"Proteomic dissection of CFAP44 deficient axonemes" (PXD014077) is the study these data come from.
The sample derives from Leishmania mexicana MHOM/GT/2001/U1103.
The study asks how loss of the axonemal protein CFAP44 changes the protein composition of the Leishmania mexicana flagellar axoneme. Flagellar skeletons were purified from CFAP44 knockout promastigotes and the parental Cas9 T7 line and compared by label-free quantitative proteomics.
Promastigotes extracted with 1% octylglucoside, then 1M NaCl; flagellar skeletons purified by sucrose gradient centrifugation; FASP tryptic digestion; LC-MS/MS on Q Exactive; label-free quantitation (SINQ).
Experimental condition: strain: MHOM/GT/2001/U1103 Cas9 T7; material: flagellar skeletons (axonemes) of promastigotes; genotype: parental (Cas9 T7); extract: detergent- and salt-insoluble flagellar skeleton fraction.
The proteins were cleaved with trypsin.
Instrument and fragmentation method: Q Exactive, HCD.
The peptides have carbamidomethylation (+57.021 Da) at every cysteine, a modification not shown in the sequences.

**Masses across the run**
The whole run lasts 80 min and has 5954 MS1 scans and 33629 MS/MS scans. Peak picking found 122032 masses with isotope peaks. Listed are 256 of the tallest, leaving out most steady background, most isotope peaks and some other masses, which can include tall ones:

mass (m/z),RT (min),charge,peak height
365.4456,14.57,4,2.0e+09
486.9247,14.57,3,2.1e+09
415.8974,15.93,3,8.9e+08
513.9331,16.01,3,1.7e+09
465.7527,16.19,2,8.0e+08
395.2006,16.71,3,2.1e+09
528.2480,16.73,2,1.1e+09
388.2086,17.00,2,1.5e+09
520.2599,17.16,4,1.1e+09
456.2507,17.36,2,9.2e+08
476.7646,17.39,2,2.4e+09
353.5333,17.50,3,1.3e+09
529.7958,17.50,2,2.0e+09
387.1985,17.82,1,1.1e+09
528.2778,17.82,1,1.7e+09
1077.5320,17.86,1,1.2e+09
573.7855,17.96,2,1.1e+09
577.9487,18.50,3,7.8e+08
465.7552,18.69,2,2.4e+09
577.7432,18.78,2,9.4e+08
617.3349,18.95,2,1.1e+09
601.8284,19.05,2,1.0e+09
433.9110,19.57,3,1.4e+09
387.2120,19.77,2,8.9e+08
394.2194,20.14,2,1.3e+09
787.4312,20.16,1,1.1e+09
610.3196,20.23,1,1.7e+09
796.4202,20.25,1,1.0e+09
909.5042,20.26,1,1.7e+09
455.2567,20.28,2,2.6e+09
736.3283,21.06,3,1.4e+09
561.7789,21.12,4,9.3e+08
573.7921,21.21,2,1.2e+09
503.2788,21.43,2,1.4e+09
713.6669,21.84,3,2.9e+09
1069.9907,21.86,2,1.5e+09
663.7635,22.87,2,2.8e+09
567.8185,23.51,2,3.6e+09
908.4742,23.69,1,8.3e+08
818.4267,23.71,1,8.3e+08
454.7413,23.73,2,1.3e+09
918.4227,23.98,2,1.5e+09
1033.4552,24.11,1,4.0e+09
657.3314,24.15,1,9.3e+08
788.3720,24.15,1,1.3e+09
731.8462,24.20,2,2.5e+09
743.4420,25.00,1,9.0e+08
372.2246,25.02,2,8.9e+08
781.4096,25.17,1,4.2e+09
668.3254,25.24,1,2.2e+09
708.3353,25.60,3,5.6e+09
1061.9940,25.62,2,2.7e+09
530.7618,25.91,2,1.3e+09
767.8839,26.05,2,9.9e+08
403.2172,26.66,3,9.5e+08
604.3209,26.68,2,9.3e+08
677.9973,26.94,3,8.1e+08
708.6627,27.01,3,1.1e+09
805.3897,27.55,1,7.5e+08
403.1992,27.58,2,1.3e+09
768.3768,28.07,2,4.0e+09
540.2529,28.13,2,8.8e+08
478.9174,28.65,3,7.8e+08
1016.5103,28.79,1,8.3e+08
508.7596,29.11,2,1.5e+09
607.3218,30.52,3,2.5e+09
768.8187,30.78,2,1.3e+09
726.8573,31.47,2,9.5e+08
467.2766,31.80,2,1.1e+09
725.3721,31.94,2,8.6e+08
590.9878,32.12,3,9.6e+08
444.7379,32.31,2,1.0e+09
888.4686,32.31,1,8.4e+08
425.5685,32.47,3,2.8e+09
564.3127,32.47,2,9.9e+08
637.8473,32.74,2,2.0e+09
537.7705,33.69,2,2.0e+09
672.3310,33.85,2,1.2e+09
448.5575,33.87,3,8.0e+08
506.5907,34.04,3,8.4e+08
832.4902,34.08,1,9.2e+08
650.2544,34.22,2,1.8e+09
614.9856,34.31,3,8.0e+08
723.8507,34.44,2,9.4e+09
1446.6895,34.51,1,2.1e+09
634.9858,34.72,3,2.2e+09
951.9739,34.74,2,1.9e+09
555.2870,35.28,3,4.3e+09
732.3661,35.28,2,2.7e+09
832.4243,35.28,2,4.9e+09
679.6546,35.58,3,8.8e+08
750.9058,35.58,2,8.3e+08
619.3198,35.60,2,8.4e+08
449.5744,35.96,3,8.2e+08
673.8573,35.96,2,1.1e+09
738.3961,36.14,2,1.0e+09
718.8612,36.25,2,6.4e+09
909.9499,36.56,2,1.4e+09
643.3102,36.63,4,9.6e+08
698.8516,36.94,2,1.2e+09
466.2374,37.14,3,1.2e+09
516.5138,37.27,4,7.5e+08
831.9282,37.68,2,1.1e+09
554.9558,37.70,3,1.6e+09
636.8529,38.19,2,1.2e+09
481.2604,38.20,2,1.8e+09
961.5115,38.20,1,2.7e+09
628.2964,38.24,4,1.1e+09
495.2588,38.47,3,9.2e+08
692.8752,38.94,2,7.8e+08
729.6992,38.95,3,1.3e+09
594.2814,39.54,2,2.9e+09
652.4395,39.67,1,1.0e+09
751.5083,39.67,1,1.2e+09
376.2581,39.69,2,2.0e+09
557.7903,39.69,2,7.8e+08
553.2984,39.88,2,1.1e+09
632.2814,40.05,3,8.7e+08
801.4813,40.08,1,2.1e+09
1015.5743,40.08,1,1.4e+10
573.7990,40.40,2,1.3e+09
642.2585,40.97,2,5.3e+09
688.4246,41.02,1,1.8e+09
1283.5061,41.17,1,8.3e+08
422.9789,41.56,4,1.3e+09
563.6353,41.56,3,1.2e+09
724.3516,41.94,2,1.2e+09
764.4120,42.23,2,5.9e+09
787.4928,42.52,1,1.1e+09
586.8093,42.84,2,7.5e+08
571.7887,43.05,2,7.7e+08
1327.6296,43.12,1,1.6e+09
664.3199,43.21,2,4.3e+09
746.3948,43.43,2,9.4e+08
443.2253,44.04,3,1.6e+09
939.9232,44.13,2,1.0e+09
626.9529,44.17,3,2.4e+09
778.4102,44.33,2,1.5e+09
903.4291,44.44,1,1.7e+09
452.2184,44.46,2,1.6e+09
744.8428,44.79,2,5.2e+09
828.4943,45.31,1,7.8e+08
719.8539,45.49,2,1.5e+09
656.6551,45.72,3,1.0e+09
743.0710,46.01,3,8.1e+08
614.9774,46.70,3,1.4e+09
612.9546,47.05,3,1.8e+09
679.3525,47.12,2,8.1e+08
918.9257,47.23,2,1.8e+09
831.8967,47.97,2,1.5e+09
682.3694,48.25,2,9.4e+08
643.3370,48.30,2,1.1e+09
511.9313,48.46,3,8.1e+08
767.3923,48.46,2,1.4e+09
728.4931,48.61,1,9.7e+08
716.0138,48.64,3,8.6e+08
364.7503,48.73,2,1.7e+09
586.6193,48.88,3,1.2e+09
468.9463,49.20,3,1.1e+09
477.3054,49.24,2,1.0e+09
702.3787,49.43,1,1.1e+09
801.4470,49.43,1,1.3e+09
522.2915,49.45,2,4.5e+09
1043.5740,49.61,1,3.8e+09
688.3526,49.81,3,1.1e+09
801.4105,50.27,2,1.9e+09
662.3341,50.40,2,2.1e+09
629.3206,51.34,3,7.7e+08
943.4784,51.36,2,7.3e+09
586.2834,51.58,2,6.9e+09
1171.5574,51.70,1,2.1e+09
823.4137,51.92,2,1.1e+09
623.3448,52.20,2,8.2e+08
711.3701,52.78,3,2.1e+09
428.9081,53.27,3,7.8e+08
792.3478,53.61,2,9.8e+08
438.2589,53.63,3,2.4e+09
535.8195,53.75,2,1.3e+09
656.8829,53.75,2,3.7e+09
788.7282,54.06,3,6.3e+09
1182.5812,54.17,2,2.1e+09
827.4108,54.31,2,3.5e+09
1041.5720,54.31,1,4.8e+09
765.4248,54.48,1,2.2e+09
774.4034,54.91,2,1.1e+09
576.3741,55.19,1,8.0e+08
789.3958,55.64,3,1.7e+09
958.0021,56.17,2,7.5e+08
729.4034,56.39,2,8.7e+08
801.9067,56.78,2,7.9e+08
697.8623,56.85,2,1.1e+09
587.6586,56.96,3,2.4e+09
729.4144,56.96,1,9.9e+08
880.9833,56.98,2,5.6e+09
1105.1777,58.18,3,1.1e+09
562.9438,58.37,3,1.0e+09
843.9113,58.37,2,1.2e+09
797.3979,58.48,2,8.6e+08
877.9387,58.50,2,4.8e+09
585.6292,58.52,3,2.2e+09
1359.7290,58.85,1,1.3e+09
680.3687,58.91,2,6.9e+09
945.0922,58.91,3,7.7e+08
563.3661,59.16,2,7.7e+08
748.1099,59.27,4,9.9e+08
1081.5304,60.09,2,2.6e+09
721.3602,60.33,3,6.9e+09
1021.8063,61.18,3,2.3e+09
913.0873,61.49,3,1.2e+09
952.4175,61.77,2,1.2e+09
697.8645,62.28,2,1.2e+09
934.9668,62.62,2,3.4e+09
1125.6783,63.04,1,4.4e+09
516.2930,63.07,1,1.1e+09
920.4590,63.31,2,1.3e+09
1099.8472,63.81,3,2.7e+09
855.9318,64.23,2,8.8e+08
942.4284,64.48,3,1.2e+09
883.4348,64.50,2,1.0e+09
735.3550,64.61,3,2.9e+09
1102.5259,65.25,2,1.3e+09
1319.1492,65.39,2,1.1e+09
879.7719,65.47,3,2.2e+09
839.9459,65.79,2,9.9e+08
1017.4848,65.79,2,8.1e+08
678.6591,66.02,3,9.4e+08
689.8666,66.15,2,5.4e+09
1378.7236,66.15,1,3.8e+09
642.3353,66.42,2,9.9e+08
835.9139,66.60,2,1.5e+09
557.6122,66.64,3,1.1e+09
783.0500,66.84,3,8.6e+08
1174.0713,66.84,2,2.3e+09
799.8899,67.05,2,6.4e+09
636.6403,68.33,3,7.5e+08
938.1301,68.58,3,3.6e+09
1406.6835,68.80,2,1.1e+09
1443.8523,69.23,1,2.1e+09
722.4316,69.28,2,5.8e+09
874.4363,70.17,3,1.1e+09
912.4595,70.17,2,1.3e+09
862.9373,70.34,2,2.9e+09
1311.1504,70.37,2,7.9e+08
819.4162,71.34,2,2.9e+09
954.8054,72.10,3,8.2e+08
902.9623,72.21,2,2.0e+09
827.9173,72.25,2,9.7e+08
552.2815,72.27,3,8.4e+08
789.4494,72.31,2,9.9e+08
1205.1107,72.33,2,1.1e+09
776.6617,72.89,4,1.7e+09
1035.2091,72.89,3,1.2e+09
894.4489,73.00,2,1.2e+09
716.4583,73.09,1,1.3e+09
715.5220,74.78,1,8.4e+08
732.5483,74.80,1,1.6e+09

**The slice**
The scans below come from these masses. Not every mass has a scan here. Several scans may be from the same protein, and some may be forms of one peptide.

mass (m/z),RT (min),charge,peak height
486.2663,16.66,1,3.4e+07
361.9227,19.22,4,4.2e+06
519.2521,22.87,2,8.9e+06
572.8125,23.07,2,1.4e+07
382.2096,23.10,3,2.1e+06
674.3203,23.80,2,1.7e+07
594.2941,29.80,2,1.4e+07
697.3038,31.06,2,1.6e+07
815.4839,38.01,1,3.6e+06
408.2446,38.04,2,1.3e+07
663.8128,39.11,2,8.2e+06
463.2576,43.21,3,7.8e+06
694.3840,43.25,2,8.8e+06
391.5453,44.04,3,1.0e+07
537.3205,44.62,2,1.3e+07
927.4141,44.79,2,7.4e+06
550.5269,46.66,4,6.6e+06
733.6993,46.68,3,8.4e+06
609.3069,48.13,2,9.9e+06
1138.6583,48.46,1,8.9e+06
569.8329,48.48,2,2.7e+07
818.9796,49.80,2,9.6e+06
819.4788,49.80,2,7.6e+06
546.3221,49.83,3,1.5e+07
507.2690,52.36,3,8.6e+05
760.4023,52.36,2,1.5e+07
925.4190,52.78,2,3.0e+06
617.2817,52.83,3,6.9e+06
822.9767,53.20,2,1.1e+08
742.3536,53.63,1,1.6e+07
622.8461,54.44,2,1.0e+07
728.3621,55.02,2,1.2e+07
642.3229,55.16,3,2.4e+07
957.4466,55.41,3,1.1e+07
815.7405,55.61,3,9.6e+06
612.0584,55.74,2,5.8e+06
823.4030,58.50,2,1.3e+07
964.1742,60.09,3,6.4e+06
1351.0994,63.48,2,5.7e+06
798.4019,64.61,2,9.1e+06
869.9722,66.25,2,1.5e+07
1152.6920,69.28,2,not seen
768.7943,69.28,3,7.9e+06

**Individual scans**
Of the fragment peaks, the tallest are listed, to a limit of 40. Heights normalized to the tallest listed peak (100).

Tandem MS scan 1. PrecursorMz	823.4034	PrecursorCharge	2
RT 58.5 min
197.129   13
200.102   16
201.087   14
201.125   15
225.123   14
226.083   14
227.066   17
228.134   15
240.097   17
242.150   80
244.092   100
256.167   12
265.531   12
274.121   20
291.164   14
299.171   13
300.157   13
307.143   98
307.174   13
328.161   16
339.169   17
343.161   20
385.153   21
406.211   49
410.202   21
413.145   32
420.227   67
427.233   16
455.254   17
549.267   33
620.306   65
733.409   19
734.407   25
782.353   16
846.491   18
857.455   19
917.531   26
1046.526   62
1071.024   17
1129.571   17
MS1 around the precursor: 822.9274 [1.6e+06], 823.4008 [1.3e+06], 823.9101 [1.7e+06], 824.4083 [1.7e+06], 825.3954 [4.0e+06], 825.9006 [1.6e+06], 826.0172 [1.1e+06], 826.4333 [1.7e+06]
Possible sequences:
1) AVQDWAQQVAELCK - 90%
What each peak is: 307.143 y2, 420.227 y3, 549.267 y4, 620.306 y5, 1046.526 y9, 299.171 b3, 782.353 b7-NH3, 300.157 VAE internal, 328.161 AQQ internal, 343.161 VQD internal, 427.233 AQQV internal

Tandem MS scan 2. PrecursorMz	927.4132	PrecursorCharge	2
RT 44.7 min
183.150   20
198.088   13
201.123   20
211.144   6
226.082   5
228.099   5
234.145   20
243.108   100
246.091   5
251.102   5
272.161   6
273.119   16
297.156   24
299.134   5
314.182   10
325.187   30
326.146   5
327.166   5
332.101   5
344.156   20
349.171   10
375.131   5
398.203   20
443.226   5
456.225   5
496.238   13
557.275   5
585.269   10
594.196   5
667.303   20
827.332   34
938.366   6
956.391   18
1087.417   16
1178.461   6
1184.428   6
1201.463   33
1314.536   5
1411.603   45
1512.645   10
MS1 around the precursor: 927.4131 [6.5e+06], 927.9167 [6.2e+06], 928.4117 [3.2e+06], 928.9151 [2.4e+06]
Possible sequences:
1) GNAVTPINMECGNFDSK - 99%
What each peak is: 234.145 y2, 349.171 y3, 496.238 y4, 667.303 y6, 827.332 y7, 1087.417 y9, 1201.463 y10, 1314.536 y11, 1411.603 y12, 1512.645 y13, 243.108 b3, 443.226 b5, 938.366 y8-H2O, 1184.428 y10-NH3, 226.082 b3-NH3, 183.150 PI-CO internal, 201.123 VT internal, 211.144 PI internal, 246.091 NM internal, 272.161 AVT internal, 325.187 PIN internal, 332.101 CGN internal, 375.131 NME internal, 456.225 PINM internal, 585.269 PINME internal

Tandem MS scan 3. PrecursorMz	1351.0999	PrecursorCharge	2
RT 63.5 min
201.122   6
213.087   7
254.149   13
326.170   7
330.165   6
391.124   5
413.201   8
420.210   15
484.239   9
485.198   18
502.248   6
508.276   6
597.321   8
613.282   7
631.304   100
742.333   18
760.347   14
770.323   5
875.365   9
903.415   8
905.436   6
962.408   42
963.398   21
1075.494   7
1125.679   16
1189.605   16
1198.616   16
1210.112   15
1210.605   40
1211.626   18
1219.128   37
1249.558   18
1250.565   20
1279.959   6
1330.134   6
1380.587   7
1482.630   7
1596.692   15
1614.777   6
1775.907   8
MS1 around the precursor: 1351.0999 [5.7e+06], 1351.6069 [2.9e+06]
Possible sequences:
1) ASLETLCETVDTMSSISDEPNSADK selected as M+1 - 90%
What each peak is: 420.210 y4, 631.304 y6, 760.347 y7, 875.365 y8, 962.408 y9, 1075.494 y10, 1249.558 y12, 1380.587 y13, 1596.692 y15, 502.248 b5, 742.333 y7-H2O, 254.149 b3-H2O, 484.239 b5-H2O, 597.321 b6-H2O, 201.122 SL internal, 330.165 SLE internal, 485.198 PNSAD internal, 1250.565 y12 13C

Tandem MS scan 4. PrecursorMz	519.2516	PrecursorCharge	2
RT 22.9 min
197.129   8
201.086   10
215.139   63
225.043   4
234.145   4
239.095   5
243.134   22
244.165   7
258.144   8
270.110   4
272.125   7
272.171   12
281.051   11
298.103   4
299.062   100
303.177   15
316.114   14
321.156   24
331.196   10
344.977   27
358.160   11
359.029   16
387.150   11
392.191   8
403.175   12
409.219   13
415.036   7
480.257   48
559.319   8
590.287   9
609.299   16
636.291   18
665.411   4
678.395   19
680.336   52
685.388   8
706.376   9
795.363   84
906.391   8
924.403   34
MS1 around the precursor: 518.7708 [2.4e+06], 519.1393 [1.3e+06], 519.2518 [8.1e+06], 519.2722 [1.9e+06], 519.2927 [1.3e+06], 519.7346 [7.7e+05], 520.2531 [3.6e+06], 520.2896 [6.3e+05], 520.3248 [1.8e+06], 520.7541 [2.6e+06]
Possible sequences:
1) LEDAEAAYR - 99%
What each peak is: 409.219 y3, 480.257 y4, 609.299 y5, 680.336 y6, 795.363 y7, 924.403 y8, 243.134 b2, 358.160 b3, 321.156 y2-NH3, 392.191 y3-NH3, 906.391 y8-H2O, 215.139 a2, 201.086 AE internal, 272.125 AEA internal, 298.103 EDA-H2O internal, 316.114 EDA internal, 387.150 DAEA internal

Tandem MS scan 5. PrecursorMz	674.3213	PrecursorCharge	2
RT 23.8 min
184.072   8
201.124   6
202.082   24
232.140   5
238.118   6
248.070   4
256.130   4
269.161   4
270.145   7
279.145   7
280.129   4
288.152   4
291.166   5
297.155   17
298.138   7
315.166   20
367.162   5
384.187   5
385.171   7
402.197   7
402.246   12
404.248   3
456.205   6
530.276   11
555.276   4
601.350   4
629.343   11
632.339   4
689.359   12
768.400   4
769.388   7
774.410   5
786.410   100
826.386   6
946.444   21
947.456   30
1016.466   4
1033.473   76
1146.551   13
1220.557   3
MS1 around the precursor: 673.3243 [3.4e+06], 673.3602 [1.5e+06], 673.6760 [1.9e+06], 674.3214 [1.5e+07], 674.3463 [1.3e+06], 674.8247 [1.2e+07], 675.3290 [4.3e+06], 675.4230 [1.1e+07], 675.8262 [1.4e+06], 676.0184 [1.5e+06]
Possible sequences:
1) NSISCPGTEAVGR - 99%
What each peak is: 232.140 y2, 402.246 y4, 632.339 y6, 689.359 y7, 786.410 y8, 946.444 y9, 1033.473 y10, 1146.551 y11, 202.082 b2, 315.166 b3, 402.197 b4, 768.400 y8-H2O, 769.388 y8-NH3, 184.072 b2-H2O, 297.155 b3-H2O, 298.138 b3-NH3, 384.187 b4-H2O, 385.171 b4-NH3, 201.124 SI internal, 238.118 PGT-H2O internal, 248.070 SC internal, 256.130 PGT internal, 555.276 PGTEAV internal

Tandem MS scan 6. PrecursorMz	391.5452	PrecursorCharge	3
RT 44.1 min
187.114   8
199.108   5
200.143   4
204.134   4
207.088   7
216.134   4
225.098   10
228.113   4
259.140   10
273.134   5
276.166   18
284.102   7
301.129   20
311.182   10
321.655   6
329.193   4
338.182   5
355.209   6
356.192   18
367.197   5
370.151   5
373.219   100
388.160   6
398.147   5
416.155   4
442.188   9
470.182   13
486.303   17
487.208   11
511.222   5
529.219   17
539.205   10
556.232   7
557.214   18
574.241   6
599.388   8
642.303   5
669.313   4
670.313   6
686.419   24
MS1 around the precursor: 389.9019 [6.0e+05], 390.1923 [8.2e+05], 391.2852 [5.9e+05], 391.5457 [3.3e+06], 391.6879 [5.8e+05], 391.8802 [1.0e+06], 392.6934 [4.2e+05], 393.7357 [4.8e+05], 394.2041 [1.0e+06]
Possible sequences:
1) WYHSLLPTR - 99%
What each peak is: 276.166 y2, 373.219 y3, 187.114 y3++, 486.303 y4, 599.388 y5, 686.419 y6, 487.208 b3, 574.241 b4, 259.140 y2-NH3, 355.209 y3-H2O, 356.192 y3-NH3, 556.232 b4-H2O, 669.313 b5-H2O, 199.108 PT internal, 207.088 HS-H2O internal, 225.098 HS internal, 273.134 YH-CO internal, 301.129 YH internal, 338.182 HSL internal, 370.151 YHS-H2O internal, 388.160 YHS internal

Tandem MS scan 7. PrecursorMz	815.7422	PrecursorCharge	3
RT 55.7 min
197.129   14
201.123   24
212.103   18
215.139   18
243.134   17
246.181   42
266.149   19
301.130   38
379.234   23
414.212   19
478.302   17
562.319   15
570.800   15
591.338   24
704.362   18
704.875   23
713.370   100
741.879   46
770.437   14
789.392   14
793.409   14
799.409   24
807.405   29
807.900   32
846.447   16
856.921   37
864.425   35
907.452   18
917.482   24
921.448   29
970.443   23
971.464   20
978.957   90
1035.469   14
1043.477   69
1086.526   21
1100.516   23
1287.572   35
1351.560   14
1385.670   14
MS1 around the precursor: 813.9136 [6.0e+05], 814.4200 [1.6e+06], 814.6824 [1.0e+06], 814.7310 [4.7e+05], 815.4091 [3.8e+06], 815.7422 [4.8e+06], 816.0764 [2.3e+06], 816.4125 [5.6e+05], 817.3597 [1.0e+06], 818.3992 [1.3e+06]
Possible sequences:
1) EDDRLIRLEGLDGMNNDELVK selected as M+1 - 90%
What each peak is: 246.181 y2, 570.800 b9++, 713.370 b12++, 741.879 b13++, 807.405 b14++, 864.425 b15++, 921.448 b16++, 978.957 b17++, 1043.477 b18++, 1287.572 y12-NH3, 704.362 b12-H2O++, 970.443 b17-NH3++, 215.139 LE-CO internal, 243.134 LE internal, 807.900 b14++ 13C

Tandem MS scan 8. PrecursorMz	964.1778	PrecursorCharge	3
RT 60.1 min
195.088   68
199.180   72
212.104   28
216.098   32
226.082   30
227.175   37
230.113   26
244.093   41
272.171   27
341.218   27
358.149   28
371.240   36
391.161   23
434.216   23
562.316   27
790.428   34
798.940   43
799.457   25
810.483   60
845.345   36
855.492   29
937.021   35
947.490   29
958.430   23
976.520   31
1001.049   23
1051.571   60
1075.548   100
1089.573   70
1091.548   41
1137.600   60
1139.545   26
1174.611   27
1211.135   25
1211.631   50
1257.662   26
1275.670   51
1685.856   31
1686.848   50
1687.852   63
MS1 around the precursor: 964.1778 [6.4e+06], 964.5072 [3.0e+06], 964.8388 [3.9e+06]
Possible sequences:
1) LINEFGDTQYISLSGQGTRPPVALSAR - 90%
What each peak is: 810.483 y8, 798.940 y16++, 855.492 y17++, 937.021 y18++, 1001.049 y19++, 1051.571 y20++, 1137.600 y22++, 1211.135 y23++, 1275.670 y24++, 227.175 b2, 341.218 b3, 790.428 y16-NH3++, 199.180 a2, 391.161 NEF internal, 1211.631 y23++ 13C

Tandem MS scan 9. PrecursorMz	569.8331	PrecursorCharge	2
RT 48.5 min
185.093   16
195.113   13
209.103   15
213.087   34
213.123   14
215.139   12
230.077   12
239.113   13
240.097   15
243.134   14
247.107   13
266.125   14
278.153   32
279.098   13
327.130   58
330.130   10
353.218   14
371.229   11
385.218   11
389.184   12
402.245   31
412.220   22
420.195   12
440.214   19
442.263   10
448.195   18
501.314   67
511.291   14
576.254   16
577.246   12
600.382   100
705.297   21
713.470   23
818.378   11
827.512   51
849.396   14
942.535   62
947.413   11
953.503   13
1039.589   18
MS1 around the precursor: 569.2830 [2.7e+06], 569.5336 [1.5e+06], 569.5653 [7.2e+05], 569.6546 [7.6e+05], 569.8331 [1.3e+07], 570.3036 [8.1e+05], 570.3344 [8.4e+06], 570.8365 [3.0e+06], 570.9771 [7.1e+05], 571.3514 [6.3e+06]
Possible sequences:
1) VPDNIVVGLGR - 99%
What each peak is: 402.245 y4, 501.314 y5, 600.382 y6, 713.470 y7, 827.512 y8, 942.535 y9, 1039.589 y10, 385.218 y4-NH3, 511.291 y10-H2O++, 185.093 PD-CO internal, 213.087 PD internal, 230.077 DN internal, 327.130 PDN internal, 440.214 PDNI internal

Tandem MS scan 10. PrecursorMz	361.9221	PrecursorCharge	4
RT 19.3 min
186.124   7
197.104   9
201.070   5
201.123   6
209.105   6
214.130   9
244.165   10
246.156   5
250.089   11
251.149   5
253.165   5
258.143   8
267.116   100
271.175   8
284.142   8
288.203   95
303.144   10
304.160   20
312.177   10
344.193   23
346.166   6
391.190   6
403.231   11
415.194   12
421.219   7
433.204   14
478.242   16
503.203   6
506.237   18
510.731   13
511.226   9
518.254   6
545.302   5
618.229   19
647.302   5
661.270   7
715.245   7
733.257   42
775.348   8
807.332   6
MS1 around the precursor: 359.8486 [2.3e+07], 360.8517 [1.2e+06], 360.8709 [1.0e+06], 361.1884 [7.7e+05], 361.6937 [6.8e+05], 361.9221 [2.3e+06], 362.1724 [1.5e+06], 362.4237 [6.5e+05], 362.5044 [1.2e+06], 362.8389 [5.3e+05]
Possible sequences:
1) NVYGVHGGADYHR - 35%
What each peak is: 312.177 y2, 775.348 y7, 506.237 y9++, 186.124 a2

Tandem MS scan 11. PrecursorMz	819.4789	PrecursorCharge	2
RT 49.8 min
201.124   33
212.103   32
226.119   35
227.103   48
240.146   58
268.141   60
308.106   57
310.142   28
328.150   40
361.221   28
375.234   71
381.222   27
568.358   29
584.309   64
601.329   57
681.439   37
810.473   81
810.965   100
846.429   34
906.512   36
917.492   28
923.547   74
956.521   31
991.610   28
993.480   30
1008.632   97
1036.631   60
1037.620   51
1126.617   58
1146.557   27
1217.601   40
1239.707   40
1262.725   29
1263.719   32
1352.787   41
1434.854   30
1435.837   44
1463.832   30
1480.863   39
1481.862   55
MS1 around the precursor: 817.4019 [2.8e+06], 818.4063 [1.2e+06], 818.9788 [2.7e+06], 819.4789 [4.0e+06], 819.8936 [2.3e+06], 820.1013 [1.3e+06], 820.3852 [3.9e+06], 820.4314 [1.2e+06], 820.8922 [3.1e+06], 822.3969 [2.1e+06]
Possible sequences:
1) RQLLGIQNLPETVR selected as M+1 - 99%
What each peak is: 375.234 y3, 601.329 y5, 956.521 y8, 1126.617 y10, 1239.707 y11, 1352.787 y12, 1480.863 y13, 568.358 b5, 681.439 b6, 923.547 b8, 1036.631 b9, 1262.725 b11, 584.309 y5-NH3, 1463.832 y13-NH3, 268.141 b2-NH3, 381.222 b3-NH3, 906.512 b8-NH3, 1008.632 a9, 810.473 prec-NH3++, 201.124 TV internal, 227.103 PE internal, 310.142 PET-H2O internal, 328.150 PET internal, 1263.719 b11 13C, 1481.862 y13 13C

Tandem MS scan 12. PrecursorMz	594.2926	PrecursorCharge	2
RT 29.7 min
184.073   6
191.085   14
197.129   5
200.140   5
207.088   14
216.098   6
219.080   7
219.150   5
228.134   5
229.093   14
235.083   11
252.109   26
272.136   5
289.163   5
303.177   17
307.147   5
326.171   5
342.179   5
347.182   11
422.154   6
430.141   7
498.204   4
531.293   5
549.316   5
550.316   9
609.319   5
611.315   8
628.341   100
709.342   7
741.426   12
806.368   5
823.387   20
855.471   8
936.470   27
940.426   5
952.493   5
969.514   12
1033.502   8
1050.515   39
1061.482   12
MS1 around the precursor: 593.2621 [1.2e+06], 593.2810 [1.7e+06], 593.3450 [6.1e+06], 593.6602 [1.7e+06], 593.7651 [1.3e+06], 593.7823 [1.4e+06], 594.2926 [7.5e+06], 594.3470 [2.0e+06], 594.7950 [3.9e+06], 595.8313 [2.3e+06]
Possible sequences:
1) SMNNLPVEQR - 90%
What each peak is: 303.177 y2, 531.293 y4, 628.341 y5, 741.426 y6, 855.471 y7, 969.514 y8, 219.080 b2, 611.315 y5-NH3, 952.493 y8-NH3, 430.141 b4-NH3, 191.085 a2, 197.129 PV internal, 200.140 NL-CO internal, 228.134 NL internal, 229.093 NN internal, 326.171 PVE internal, 342.179 NNL internal
Probably mixed in: HNINCFINR (2+, m/z 594.29): 252.109 b2, 289.163 y2, 549.316 y4, 709.342 y5, 823.387 y6, 936.470 y7, 1050.515 y8

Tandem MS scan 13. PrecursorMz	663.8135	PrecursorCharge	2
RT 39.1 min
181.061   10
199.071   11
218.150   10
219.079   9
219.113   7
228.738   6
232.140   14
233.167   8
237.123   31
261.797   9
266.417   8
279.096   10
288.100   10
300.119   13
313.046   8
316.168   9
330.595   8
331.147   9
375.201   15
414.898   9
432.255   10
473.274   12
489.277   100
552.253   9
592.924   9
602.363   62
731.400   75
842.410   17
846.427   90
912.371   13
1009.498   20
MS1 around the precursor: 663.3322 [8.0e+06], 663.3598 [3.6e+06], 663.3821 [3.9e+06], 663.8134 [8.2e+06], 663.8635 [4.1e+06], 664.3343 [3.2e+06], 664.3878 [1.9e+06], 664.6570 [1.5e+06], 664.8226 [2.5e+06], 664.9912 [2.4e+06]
Possible sequences:
1) ESTYDEIGGLSR - 99%
What each peak is: 432.255 y4, 489.277 y5, 602.363 y6, 731.400 y7, 846.427 y8, 1009.498 y9, 199.071 b2-H2O, 300.119 b3-H2O, 279.096 YD internal

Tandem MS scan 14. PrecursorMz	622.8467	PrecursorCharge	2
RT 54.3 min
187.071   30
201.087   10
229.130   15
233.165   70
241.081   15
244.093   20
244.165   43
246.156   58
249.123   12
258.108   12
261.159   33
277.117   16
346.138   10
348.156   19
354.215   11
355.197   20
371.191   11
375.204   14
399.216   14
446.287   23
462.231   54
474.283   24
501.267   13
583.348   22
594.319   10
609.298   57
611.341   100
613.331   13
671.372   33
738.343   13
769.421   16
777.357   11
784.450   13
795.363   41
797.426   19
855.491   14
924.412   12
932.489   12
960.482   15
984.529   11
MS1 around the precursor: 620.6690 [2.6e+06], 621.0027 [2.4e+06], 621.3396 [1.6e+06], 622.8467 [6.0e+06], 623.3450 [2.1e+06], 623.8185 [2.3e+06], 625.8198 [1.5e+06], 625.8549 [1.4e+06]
Possible sequences:
1) LFEALGIEQPK - 99%
What each peak is: 244.165 y2, 501.267 y4, 671.372 y6, 784.450 y7, 855.491 y8, 984.529 y9, 261.159 b2, 354.215 y3-H2O, 355.197 y3-NH3, 613.331 b6-H2O, 233.165 a2, 348.156 FEA internal, 371.191 IEQ internal

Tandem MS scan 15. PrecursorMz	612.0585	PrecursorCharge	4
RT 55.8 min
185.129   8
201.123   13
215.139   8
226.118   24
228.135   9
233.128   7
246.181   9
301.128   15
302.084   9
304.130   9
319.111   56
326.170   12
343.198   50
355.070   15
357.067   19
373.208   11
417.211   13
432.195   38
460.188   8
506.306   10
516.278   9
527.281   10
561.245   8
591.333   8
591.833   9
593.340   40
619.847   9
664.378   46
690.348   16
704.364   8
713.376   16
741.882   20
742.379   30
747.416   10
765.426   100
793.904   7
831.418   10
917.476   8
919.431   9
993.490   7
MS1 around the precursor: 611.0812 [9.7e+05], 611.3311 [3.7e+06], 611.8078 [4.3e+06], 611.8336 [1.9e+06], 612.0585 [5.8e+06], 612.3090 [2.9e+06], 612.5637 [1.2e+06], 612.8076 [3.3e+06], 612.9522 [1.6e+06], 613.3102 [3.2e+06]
Possible sequences:
1) EDDRLIRLEGLDGMNNDELVK selected as M+1 - 85%
What each peak is: 246.181 y2, 831.418 y7, 742.379 b6, 713.376 b12++, 741.882 b13++, 704.364 b12-H2O++

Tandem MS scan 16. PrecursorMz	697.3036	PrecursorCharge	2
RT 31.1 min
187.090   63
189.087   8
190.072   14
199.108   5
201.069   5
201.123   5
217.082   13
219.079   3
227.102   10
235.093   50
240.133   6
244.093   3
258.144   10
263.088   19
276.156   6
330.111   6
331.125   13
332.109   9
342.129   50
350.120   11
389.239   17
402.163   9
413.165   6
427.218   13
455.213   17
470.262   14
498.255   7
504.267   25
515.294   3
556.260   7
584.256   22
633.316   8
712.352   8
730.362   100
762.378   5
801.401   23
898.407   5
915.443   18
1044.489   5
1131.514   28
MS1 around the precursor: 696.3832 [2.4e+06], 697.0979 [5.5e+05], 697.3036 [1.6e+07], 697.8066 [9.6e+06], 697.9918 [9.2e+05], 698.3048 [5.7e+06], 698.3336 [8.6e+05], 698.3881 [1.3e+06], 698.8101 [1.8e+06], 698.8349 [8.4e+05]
Possible sequences:
1) MMSENAPEDLEK - 99%
What each peak is: 276.156 y2, 389.239 y3, 504.267 y4, 633.316 y5, 730.362 y6, 801.401 y7, 915.443 y8, 1044.489 y9, 1131.514 y10, 263.088 b2, 350.120 b3, 258.144 y2-H2O, 712.352 y6-H2O, 898.407 y8-NH3, 332.109 b3-H2O, 235.093 a2, 189.087 SE-CO internal, 199.108 PE-CO internal, 201.069 MS-H2O internal, 217.082 SE internal, 219.079 MS internal, 227.102 PE internal, 244.093 EN internal, 331.125 SEN internal, 342.129 PED internal, 402.163 SENA internal, 413.165 APED internal, 455.213 PEDL internal, 584.256 PEDLE internal

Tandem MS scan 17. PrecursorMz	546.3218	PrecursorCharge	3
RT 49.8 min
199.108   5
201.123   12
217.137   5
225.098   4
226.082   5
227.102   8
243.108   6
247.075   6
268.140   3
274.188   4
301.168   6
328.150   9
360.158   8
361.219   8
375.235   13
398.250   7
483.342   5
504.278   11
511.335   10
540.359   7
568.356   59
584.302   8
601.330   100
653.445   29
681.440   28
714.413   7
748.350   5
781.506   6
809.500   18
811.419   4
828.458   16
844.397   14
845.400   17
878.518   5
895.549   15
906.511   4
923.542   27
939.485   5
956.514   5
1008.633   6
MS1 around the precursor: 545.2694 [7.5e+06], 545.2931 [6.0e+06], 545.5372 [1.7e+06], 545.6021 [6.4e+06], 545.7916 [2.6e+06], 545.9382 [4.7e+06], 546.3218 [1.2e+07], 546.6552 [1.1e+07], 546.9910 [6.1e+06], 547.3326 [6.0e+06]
Possible sequences:
1) RQLLGIQNLPETVR - 99%
What each peak is: 274.188 y2, 375.235 y3, 504.278 y4, 601.330 y5, 301.168 y5++, 714.413 y6, 828.458 y7, 956.514 y8, 398.250 b3, 511.335 b4, 568.356 b5, 681.440 b6, 809.500 b7, 923.542 b8, 584.302 y5-NH3, 939.485 y8-NH3, 268.140 b2-NH3, 906.511 b8-NH3, 483.342 a4, 540.359 a5, 653.445 a6, 781.506 a7, 895.549 a8, 199.108 PE-CO internal, 201.123 TV internal, 227.102 PE internal, 243.108 QN internal, 328.150 PET internal

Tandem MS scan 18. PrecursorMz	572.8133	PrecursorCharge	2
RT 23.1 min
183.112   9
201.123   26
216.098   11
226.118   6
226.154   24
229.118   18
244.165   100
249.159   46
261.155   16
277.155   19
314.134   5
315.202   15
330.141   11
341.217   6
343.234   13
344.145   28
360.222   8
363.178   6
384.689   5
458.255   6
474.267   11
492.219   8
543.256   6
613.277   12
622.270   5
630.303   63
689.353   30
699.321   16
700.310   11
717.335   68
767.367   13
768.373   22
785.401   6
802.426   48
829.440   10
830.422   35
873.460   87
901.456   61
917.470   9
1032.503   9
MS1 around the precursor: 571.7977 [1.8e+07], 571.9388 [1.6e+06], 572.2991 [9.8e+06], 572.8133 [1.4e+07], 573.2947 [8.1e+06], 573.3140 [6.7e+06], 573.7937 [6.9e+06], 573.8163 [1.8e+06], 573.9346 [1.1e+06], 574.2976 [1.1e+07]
Possible sequences:
1) RAVMGDSIAPK - 99%
What each peak is: 244.165 y2, 315.202 y3, 917.470 y9, 458.255 b4, 630.303 b6, 717.335 b7, 830.422 b8, 901.456 b9, 226.154 y2-H2O, 249.159 y5-H2O++, 613.277 b6-NH3, 699.321 b7-H2O, 700.310 b7-NH3, 802.426 a8, 873.460 a9, 183.112 SI-H2O internal, 201.123 SI internal
Probably mixed in: LDDLSQNVNK (2+, m/z 573.29): 229.118 b2, 261.155 y2, 344.145 b3, 360.222 y3, 474.267 y4, 689.353 y6

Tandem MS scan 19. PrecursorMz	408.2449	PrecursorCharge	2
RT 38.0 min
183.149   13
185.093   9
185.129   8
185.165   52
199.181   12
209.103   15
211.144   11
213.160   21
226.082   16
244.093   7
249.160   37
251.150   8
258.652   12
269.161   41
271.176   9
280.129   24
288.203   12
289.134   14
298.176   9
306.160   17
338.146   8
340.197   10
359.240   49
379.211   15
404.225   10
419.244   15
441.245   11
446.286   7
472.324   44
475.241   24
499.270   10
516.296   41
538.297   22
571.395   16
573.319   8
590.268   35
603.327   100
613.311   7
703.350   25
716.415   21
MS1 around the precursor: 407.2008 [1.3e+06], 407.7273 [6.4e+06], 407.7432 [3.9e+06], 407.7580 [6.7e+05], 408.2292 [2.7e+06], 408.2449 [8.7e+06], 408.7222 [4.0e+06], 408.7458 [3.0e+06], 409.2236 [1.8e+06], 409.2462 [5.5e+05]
Possible sequences:
1) VLSPIMR - 95%
What each peak is: 306.160 y2, 419.244 y3, 516.296 y4, 258.652 y4++, 603.327 y5, 716.415 y6, 213.160 b2, 289.134 y2-NH3, 499.270 y4-NH3, 185.165 a2, 298.176 LSP internal

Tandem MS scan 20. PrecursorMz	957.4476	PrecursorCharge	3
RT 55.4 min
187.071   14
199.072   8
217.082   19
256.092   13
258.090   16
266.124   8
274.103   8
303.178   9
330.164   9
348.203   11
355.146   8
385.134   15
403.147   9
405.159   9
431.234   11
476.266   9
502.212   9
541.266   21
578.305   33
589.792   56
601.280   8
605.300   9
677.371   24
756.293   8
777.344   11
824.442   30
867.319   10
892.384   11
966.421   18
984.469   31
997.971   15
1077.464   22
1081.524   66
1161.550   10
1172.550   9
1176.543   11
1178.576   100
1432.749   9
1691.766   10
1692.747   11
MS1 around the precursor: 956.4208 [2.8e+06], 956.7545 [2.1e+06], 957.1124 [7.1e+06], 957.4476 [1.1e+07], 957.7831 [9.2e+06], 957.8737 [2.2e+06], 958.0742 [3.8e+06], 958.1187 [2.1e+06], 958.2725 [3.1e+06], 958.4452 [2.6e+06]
Possible sequences: no peptide assigned

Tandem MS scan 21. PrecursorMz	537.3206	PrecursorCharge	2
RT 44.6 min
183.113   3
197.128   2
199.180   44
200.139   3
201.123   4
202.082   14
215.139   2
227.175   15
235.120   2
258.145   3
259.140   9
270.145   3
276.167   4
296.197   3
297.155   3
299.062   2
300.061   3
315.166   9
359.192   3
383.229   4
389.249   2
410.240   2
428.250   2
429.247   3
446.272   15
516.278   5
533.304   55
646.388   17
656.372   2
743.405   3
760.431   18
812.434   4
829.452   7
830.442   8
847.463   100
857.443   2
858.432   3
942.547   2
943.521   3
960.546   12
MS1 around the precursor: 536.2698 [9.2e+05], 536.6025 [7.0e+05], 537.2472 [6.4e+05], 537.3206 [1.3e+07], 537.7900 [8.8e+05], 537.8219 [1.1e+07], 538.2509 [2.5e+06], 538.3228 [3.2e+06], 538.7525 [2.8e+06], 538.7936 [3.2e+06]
Possible sequences:
1) LLSNISGLTR - 99%
What each peak is: 276.167 y2, 389.249 y3, 446.272 y4, 533.304 y5, 646.388 y6, 760.431 y7, 847.463 y8, 960.546 y9, 227.175 b2, 428.250 b4, 259.140 y2-NH3, 429.247 y4-NH3, 516.278 y5-NH3, 743.405 y7-NH3, 829.452 y8-H2O, 830.442 y8-NH3, 943.521 y9-NH3, 296.197 b3-H2O, 410.240 b4-H2O, 199.180 a2, 183.113 LS-H2O internal, 197.128 LT-H2O internal, 201.123 LS internal, 202.082 SN internal, 215.139 LT internal, 258.145 ISG internal, 297.155 LSN-H2O internal, 315.166 LSN internal, 359.192 SGLT internal

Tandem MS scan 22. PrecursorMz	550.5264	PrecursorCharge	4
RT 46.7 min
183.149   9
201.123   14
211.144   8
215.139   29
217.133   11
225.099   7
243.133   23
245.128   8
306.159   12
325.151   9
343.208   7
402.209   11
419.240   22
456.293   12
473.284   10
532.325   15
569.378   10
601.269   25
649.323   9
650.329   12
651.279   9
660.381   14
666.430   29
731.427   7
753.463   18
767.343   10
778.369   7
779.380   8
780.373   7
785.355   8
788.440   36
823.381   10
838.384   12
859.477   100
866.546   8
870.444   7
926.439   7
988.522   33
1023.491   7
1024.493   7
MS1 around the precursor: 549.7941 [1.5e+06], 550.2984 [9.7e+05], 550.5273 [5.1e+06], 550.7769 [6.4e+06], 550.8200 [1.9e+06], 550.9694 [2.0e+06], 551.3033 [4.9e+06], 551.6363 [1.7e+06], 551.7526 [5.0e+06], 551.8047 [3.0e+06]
Possible sequences:
1) VNNLLSHIAIRDSDSEEMR - 60%
What each peak is: 306.159 y2, 651.279 y5, 823.381 y14++

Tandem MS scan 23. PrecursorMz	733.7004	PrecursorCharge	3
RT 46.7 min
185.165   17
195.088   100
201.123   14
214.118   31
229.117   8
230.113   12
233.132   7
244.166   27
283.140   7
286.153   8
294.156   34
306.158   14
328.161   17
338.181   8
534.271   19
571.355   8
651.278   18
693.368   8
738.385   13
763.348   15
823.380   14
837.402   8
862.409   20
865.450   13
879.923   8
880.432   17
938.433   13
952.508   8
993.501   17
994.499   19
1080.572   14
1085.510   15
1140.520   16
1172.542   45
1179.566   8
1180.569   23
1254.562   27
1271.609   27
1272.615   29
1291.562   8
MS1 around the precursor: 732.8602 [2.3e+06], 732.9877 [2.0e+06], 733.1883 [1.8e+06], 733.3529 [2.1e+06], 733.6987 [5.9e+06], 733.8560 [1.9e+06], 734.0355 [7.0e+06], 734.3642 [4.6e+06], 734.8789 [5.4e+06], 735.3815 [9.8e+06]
Possible sequences:
1) VNNLLSHIAIRDSDSEEMR - 90%
What each peak is: 306.158 y2, 651.278 y5, 823.380 y14++, 879.923 y15++, 993.501 y17++, 214.118 b2, 328.161 b3, 1291.562 y11-NH3

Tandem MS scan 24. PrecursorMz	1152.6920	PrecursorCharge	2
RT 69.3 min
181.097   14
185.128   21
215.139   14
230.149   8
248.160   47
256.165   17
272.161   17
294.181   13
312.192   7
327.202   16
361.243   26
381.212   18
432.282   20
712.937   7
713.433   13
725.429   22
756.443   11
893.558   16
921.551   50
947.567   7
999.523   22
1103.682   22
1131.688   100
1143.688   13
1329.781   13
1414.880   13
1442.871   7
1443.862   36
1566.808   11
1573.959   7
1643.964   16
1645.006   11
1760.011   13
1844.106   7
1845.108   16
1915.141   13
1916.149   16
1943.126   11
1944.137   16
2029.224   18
Possible sequences:
1) LAAALERPVPLPTLSAASLALTK selected as M+1 - 99%
What each peak is: 248.160 y2, 361.243 y3, 432.282 y4, 185.128 b2, 256.165 b3, 327.202 b4, 725.429 b7, 921.551 b9, 1131.688 b11, 1329.781 b13, 1442.871 b14, 1943.126 b20, 230.149 y2-H2O, 712.937 b14-H2O++, 756.443 b15-H2O++, 893.558 a9, 1414.880 a14, 1915.141 a20, 215.139 TL internal, 272.161 LSA internal, 294.181 PVP internal, 312.192 LPT internal, 713.433 b14-H2O++ 13C, 1443.862 b14 13C, 1916.149 a20 13C, 1944.137 b20 13C

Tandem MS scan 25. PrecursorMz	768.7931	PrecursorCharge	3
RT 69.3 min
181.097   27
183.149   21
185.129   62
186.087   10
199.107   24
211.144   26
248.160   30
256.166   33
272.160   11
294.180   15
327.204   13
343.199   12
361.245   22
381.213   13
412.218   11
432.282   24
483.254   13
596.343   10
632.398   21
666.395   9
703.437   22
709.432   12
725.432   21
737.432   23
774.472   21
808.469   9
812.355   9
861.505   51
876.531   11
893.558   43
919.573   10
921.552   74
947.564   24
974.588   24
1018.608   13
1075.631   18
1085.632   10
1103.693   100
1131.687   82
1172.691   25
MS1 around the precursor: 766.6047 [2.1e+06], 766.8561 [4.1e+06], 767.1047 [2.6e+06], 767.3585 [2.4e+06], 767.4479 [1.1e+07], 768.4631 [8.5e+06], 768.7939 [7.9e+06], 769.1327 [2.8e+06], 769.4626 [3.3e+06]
Possible sequences:
1) LAAALERPVPLPTLSAASLALTK selected as M+1 - 99%
What each peak is: 248.160 y2, 361.245 y3, 432.282 y4, 632.398 y6, 703.437 y7, 774.472 y8, 861.505 y9, 974.588 y10, 1075.631 y11, 1172.691 y12, 185.129 b2, 256.166 b3, 327.204 b4, 725.432 b7, 921.552 b9, 1018.608 b10, 1131.687 b11, 893.558 a9, 1103.693 a11, 181.097 PT-H2O internal, 183.149 PL-CO internal, 199.107 PT internal, 211.144 PL internal, 272.160 LSA internal, 294.180 PVP internal, 343.199 LSAA internal

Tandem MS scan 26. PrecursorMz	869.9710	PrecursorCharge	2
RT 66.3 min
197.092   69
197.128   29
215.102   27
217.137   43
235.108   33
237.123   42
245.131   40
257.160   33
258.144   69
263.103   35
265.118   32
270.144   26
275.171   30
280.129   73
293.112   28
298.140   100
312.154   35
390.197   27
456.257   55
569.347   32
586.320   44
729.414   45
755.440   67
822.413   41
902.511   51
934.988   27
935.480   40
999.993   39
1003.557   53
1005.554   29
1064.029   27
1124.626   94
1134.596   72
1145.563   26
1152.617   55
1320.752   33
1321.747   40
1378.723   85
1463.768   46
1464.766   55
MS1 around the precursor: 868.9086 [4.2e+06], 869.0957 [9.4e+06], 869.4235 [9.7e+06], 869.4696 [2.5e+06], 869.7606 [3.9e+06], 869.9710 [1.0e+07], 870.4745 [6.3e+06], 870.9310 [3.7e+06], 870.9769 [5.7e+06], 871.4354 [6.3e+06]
Possible sequences:
1) RVPLGFTFSFPVDQK selected as M+1 - 90%
What each peak is: 275.171 y2, 390.197 y3, 586.320 y5, 1005.554 b9, 1152.617 b10, 1463.768 b13, 257.160 y2-H2O, 258.144 y2-NH3, 1464.766 y13-H2O, 1124.626 a10, 312.154 PVD internal

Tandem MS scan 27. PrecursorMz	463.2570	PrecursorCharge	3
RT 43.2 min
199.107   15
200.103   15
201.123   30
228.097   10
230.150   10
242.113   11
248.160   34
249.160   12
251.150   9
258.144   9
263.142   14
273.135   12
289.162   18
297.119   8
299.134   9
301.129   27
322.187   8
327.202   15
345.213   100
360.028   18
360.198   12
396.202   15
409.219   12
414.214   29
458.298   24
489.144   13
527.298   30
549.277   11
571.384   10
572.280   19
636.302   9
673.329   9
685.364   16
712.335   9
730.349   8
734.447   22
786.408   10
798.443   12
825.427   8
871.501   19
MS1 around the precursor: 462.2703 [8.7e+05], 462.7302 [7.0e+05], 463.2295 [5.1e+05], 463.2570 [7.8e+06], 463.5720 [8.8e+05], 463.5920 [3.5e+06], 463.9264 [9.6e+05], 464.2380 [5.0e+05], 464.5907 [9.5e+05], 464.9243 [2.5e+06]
Possible sequences:
1) SGTSAIHYILPTK - 99%
What each peak is: 248.160 y2, 345.213 y3, 458.298 y4, 571.384 y5, 734.447 y6, 871.501 y7, 230.150 y2-H2O, 327.202 y3-H2O, 228.097 b3-H2O, 636.302 b7-H2O, 322.187 AIH internal, 409.219 SAIH internal, 414.214 IHY internal, 527.298 IHYI internal

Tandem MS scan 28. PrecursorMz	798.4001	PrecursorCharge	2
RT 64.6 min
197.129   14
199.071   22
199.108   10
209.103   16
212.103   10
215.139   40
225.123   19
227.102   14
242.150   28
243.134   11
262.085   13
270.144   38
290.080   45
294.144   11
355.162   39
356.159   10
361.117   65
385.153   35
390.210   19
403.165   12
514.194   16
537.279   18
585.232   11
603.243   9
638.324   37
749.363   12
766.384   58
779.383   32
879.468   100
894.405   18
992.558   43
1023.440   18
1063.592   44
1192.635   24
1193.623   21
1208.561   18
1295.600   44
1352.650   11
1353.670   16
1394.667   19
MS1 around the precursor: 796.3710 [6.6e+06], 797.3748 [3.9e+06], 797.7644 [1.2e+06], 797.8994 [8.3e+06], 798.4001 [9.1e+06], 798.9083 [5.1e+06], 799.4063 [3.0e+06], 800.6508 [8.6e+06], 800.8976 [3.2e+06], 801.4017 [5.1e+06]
Possible sequences:
1) ELCEAILQTFSQR selected as M+1 - 99%
What each peak is: 390.210 y3, 537.279 y4, 638.324 y5, 766.384 y6, 879.468 y7, 992.558 y8, 1063.592 y9, 1192.635 y10, 1352.650 y11, 243.134 b2, 403.165 b3, 603.243 b5, 749.363 y6-NH3, 225.123 b2-H2O, 385.153 b3-H2O, 514.194 b4-H2O, 585.232 b5-H2O, 215.139 a2, 242.150 LQ internal, 262.085 CE-CO internal, 290.080 CE internal, 361.117 CEA internal

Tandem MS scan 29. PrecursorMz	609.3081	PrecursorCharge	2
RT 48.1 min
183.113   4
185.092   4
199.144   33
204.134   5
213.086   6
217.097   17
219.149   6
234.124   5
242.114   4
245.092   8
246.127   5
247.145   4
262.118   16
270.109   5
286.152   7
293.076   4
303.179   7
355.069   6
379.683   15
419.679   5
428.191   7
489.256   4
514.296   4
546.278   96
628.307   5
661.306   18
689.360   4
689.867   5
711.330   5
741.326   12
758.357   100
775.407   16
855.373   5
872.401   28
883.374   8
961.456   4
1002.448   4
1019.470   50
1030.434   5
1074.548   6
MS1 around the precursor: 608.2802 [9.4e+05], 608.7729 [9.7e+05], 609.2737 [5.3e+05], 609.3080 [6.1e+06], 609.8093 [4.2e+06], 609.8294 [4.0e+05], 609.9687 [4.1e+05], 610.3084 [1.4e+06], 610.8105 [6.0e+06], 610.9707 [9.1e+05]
Possible sequences:
1) VVFNPDGWQR - 99%
What each peak is: 303.179 y2, 489.256 y3, 546.278 y4, 661.306 y5, 758.357 y6, 379.683 y6++, 872.401 y7, 1019.470 y8, 199.144 b2, 286.152 y2-NH3, 741.326 y6-NH3, 855.373 y7-NH3, 428.191 y7-NH3++, 1002.448 y8-NH3, 185.092 PD-CO internal, 213.086 PD internal, 219.149 VF-CO internal, 234.124 FN-CO internal, 247.145 VF internal, 262.118 FN internal, 270.109 PDG internal

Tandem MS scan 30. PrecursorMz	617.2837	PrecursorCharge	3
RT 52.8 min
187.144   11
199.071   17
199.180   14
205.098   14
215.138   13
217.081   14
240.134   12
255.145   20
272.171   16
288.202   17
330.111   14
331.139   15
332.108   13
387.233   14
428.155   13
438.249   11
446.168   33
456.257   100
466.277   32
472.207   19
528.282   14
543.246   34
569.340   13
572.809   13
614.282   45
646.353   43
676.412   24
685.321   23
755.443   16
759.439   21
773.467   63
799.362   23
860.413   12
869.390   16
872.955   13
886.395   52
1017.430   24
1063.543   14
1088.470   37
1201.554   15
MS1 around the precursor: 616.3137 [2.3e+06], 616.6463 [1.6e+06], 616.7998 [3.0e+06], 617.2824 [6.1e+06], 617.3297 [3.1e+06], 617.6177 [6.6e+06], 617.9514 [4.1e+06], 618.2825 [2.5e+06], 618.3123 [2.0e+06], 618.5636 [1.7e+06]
Possible sequences:
1) FGDDTLLAMSNAAACHR - 99%
What each peak is: 472.207 y3, 543.246 y4, 614.282 y5, 685.321 y6, 799.362 y7, 886.395 y8, 1017.430 y9, 1088.470 y10, 1201.554 y11, 205.098 b2, 332.108 DDT internal

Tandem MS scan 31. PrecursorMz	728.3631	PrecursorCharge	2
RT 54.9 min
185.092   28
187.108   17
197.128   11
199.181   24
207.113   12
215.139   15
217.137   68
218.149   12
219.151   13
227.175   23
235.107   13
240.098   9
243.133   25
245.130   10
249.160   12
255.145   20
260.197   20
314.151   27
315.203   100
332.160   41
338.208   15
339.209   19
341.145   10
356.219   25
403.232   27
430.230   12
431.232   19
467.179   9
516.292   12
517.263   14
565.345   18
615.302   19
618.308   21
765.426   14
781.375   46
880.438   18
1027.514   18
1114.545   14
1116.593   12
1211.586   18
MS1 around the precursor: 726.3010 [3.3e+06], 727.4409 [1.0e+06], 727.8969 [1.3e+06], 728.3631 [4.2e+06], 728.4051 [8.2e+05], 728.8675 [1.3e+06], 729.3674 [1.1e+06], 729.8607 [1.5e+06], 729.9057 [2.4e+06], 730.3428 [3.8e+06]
Possible sequences:
1) MLPSFVYTSDPAK - 99%
What each peak is: 218.149 y2, 315.203 y3, 430.230 y4, 517.263 y5, 618.308 y6, 781.375 y7, 880.438 y8, 1027.514 y9, 1114.545 y10, 1211.586 y11, 245.130 b2, 217.137 a2, 185.092 PS internal, 207.113 SF-CO internal, 235.107 SF internal, 314.151 PSF-H2O internal, 332.160 PSF internal, 431.232 PSFV internal, 467.179 YTSD internal

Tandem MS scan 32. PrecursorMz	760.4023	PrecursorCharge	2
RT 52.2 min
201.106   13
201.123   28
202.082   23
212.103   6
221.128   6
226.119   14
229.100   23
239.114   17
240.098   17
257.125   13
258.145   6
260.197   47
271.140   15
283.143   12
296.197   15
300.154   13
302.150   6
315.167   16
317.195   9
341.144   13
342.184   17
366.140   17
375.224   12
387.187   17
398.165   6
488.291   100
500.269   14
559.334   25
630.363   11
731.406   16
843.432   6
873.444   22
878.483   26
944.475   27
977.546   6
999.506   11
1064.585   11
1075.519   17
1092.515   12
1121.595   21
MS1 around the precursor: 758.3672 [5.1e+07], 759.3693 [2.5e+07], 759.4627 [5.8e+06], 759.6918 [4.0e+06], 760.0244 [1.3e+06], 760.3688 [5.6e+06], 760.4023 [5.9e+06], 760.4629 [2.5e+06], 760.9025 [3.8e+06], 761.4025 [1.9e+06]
Possible sequences:
1) AAQQGSVFTAAPMLK - 99%
What each peak is: 260.197 y2, 488.291 y4, 559.334 y5, 630.363 y6, 731.406 y7, 878.483 y8, 977.546 y9, 1064.585 y10, 1121.595 y11, 271.140 b3, 342.184 PML internal

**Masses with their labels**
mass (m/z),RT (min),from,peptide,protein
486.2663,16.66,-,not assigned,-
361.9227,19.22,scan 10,NVYGVHGGADYHR (only a guess),"Helicase ATP-binding domain-containing protein (E9AJV2), if the peptide is right"
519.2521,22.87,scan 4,LEDAEAAYR,Helicase ATP-binding domain-containing protein (E9AJV2)
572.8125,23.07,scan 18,RAVMGDSIAPK,Letm1 RBD domain-containing protein (E9ALY1)
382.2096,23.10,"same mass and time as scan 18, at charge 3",RAVMGDSIAPK,Letm1 RBD domain-containing protein (E9ALY1)
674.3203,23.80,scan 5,NSISCPGTEAVGR,Leucine-rich repeat protein (LRRP) (E9AKB9)
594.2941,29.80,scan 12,SMNNLPVEQR,Letm1 RBD domain-containing protein (E9ALY1)
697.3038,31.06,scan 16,MMSENAPEDLEK,Phosphotransferase (E9AUZ2)
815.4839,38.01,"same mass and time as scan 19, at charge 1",VLSPIMR,Letm1 RBD domain-containing protein (E9ALY1)
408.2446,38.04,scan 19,VLSPIMR,Letm1 RBD domain-containing protein (E9ALY1)
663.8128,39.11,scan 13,ESTYDEIGGLSR,Proteasome regulatory ATPase subunit (E9ATM0)
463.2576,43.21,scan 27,SGTSAIHYILPTK,Proteasome regulatory ATPase subunit (E9ATM0)
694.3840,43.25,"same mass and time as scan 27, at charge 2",SGTSAIHYILPTK,Proteasome regulatory ATPase subunit (E9ATM0)
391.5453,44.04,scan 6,WYHSLLPTR,Letm1 RBD domain-containing protein (E9ALY1)
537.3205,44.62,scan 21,LLSNISGLTR,Helicase ATP-binding domain-containing protein (E9AJV2)
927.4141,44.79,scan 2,GNAVTPINMECGNFDSK,Phosphotransferase (E9AUZ2)
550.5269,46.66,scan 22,VNNLLSHIAIRDSDSEEMR (uncertain),"Phosphotransferase (E9AUZ2), if the peptide is right"
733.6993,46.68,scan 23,VNNLLSHIAIRDSDSEEMR,Phosphotransferase (E9AUZ2)
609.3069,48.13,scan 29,VVFNPDGWQR,Helicase ATP-binding domain-containing protein (E9AJV2)
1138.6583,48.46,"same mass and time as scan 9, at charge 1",VPDNIVVGLGR,Letm1 RBD domain-containing protein (E9ALY1)
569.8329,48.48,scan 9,VPDNIVVGLGR,Letm1 RBD domain-containing protein (E9ALY1)
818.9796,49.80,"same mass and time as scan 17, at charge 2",RQLLGIQNLPETVR,Letm1 RBD domain-containing protein (E9ALY1)
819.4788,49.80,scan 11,RQLLGIQNLPETVR selected as M+1,Letm1 RBD domain-containing protein (E9ALY1)
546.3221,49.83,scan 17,RQLLGIQNLPETVR,Letm1 RBD domain-containing protein (E9ALY1)
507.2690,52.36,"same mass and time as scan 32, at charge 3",AAQQGSVFTAAPMLK,Phosphotransferase (E9AUZ2)
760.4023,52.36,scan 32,AAQQGSVFTAAPMLK,Phosphotransferase (E9AUZ2)
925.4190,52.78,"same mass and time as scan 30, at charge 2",FGDDTLLAMSNAAACHR,Leucine-rich repeat protein (LRRP) (E9AKB9)
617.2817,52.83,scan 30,FGDDTLLAMSNAAACHR,Leucine-rich repeat protein (LRRP) (E9AKB9)
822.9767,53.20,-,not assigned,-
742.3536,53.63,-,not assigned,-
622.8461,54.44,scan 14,LFEALGIEQPK,Proteasome regulatory ATPase subunit (E9ATM0)
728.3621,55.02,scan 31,MLPSFVYTSDPAK,Phosphotransferase (E9AUZ2)
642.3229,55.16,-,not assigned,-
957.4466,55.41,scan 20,not assigned,-
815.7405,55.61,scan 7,EDDRLIRLEGLDGMNNDELVK selected as M+1,Letm1 RBD domain-containing protein (E9ALY1)
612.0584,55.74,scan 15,EDDRLIRLEGLDGMNNDELVK selected as M+1,Letm1 RBD domain-containing protein (E9ALY1)
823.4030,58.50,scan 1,AVQDWAQQVAELCK,Helicase ATP-binding domain-containing protein (E9AJV2)
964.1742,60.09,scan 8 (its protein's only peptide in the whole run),LINEFGDTQYISLSGQGTRPPVALSAR,CFAP74 third Ig-like domain-containing protein (E9ARJ4) (rests on one peptide)
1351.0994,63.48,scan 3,ASLETLCETVDTMSSISDEPNSADK selected as M+1,Letm1 RBD domain-containing protein (E9ALY1)
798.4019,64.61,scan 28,ELCEAILQTFSQR selected as M+1,Helicase ATP-binding domain-containing protein (E9AJV2)
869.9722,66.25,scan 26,RVPLGFTFSFPVDQK selected as M+1,Phosphotransferase (E9AUZ2)
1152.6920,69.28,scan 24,LAAALERPVPLPTLSAASLALTK selected as M+1,Helicase ATP-binding domain-containing protein (E9AJV2)
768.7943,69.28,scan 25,LAAALERPVPLPTLSAASLALTK selected as M+1,Helicase ATP-binding domain-containing protein (E9AJV2)

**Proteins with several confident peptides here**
- Scans 1, 4, 21, 24, 25, 28 and 29: 6 peptides of Helicase ATP-binding domain-containing protein (LMXM_03_0690, E9AJV2). These scans cover residues 273-295, 618-631, 926-935, 1287-1299, 1400-1408 and 1980-1989 of its 2061 residues. Scan 10 may belong here too.
- Scans 2, 16, 23, 26, 31 and 32: 6 peptides of Phosphotransferase (LMXM_21_0250, E9AUZ2). These scans cover residues 5-23, 69-81, 141-167, 260-276 and 393-407 of its 471 residues. Scan 22 may belong here too.
- Scans 3, 6, 7, 9, 11, 12, 15, 17, 18 and 19: 8 peptides of Letm1 RBD domain-containing protein (LMXM_08_29_0920, E9ALY1). These scans cover residues 173-183, 203-213, 220-235, 247-267 and 317-365 of its 503 residues.
- Scans 5 and 30: 2 peptides of Leucine-rich repeat protein (LRRP) (LMXM_05_0150, E9AKB9). These scans cover residues 142-158 and 225-237 of its 442 residues.
- Scans 13, 14 and 27: 3 peptides of Proteasome regulatory ATPase subunit (LMXM_36_4360, E9ATM0). These scans cover residues 120-132, 148-159 and 177-187 of its 409 residues.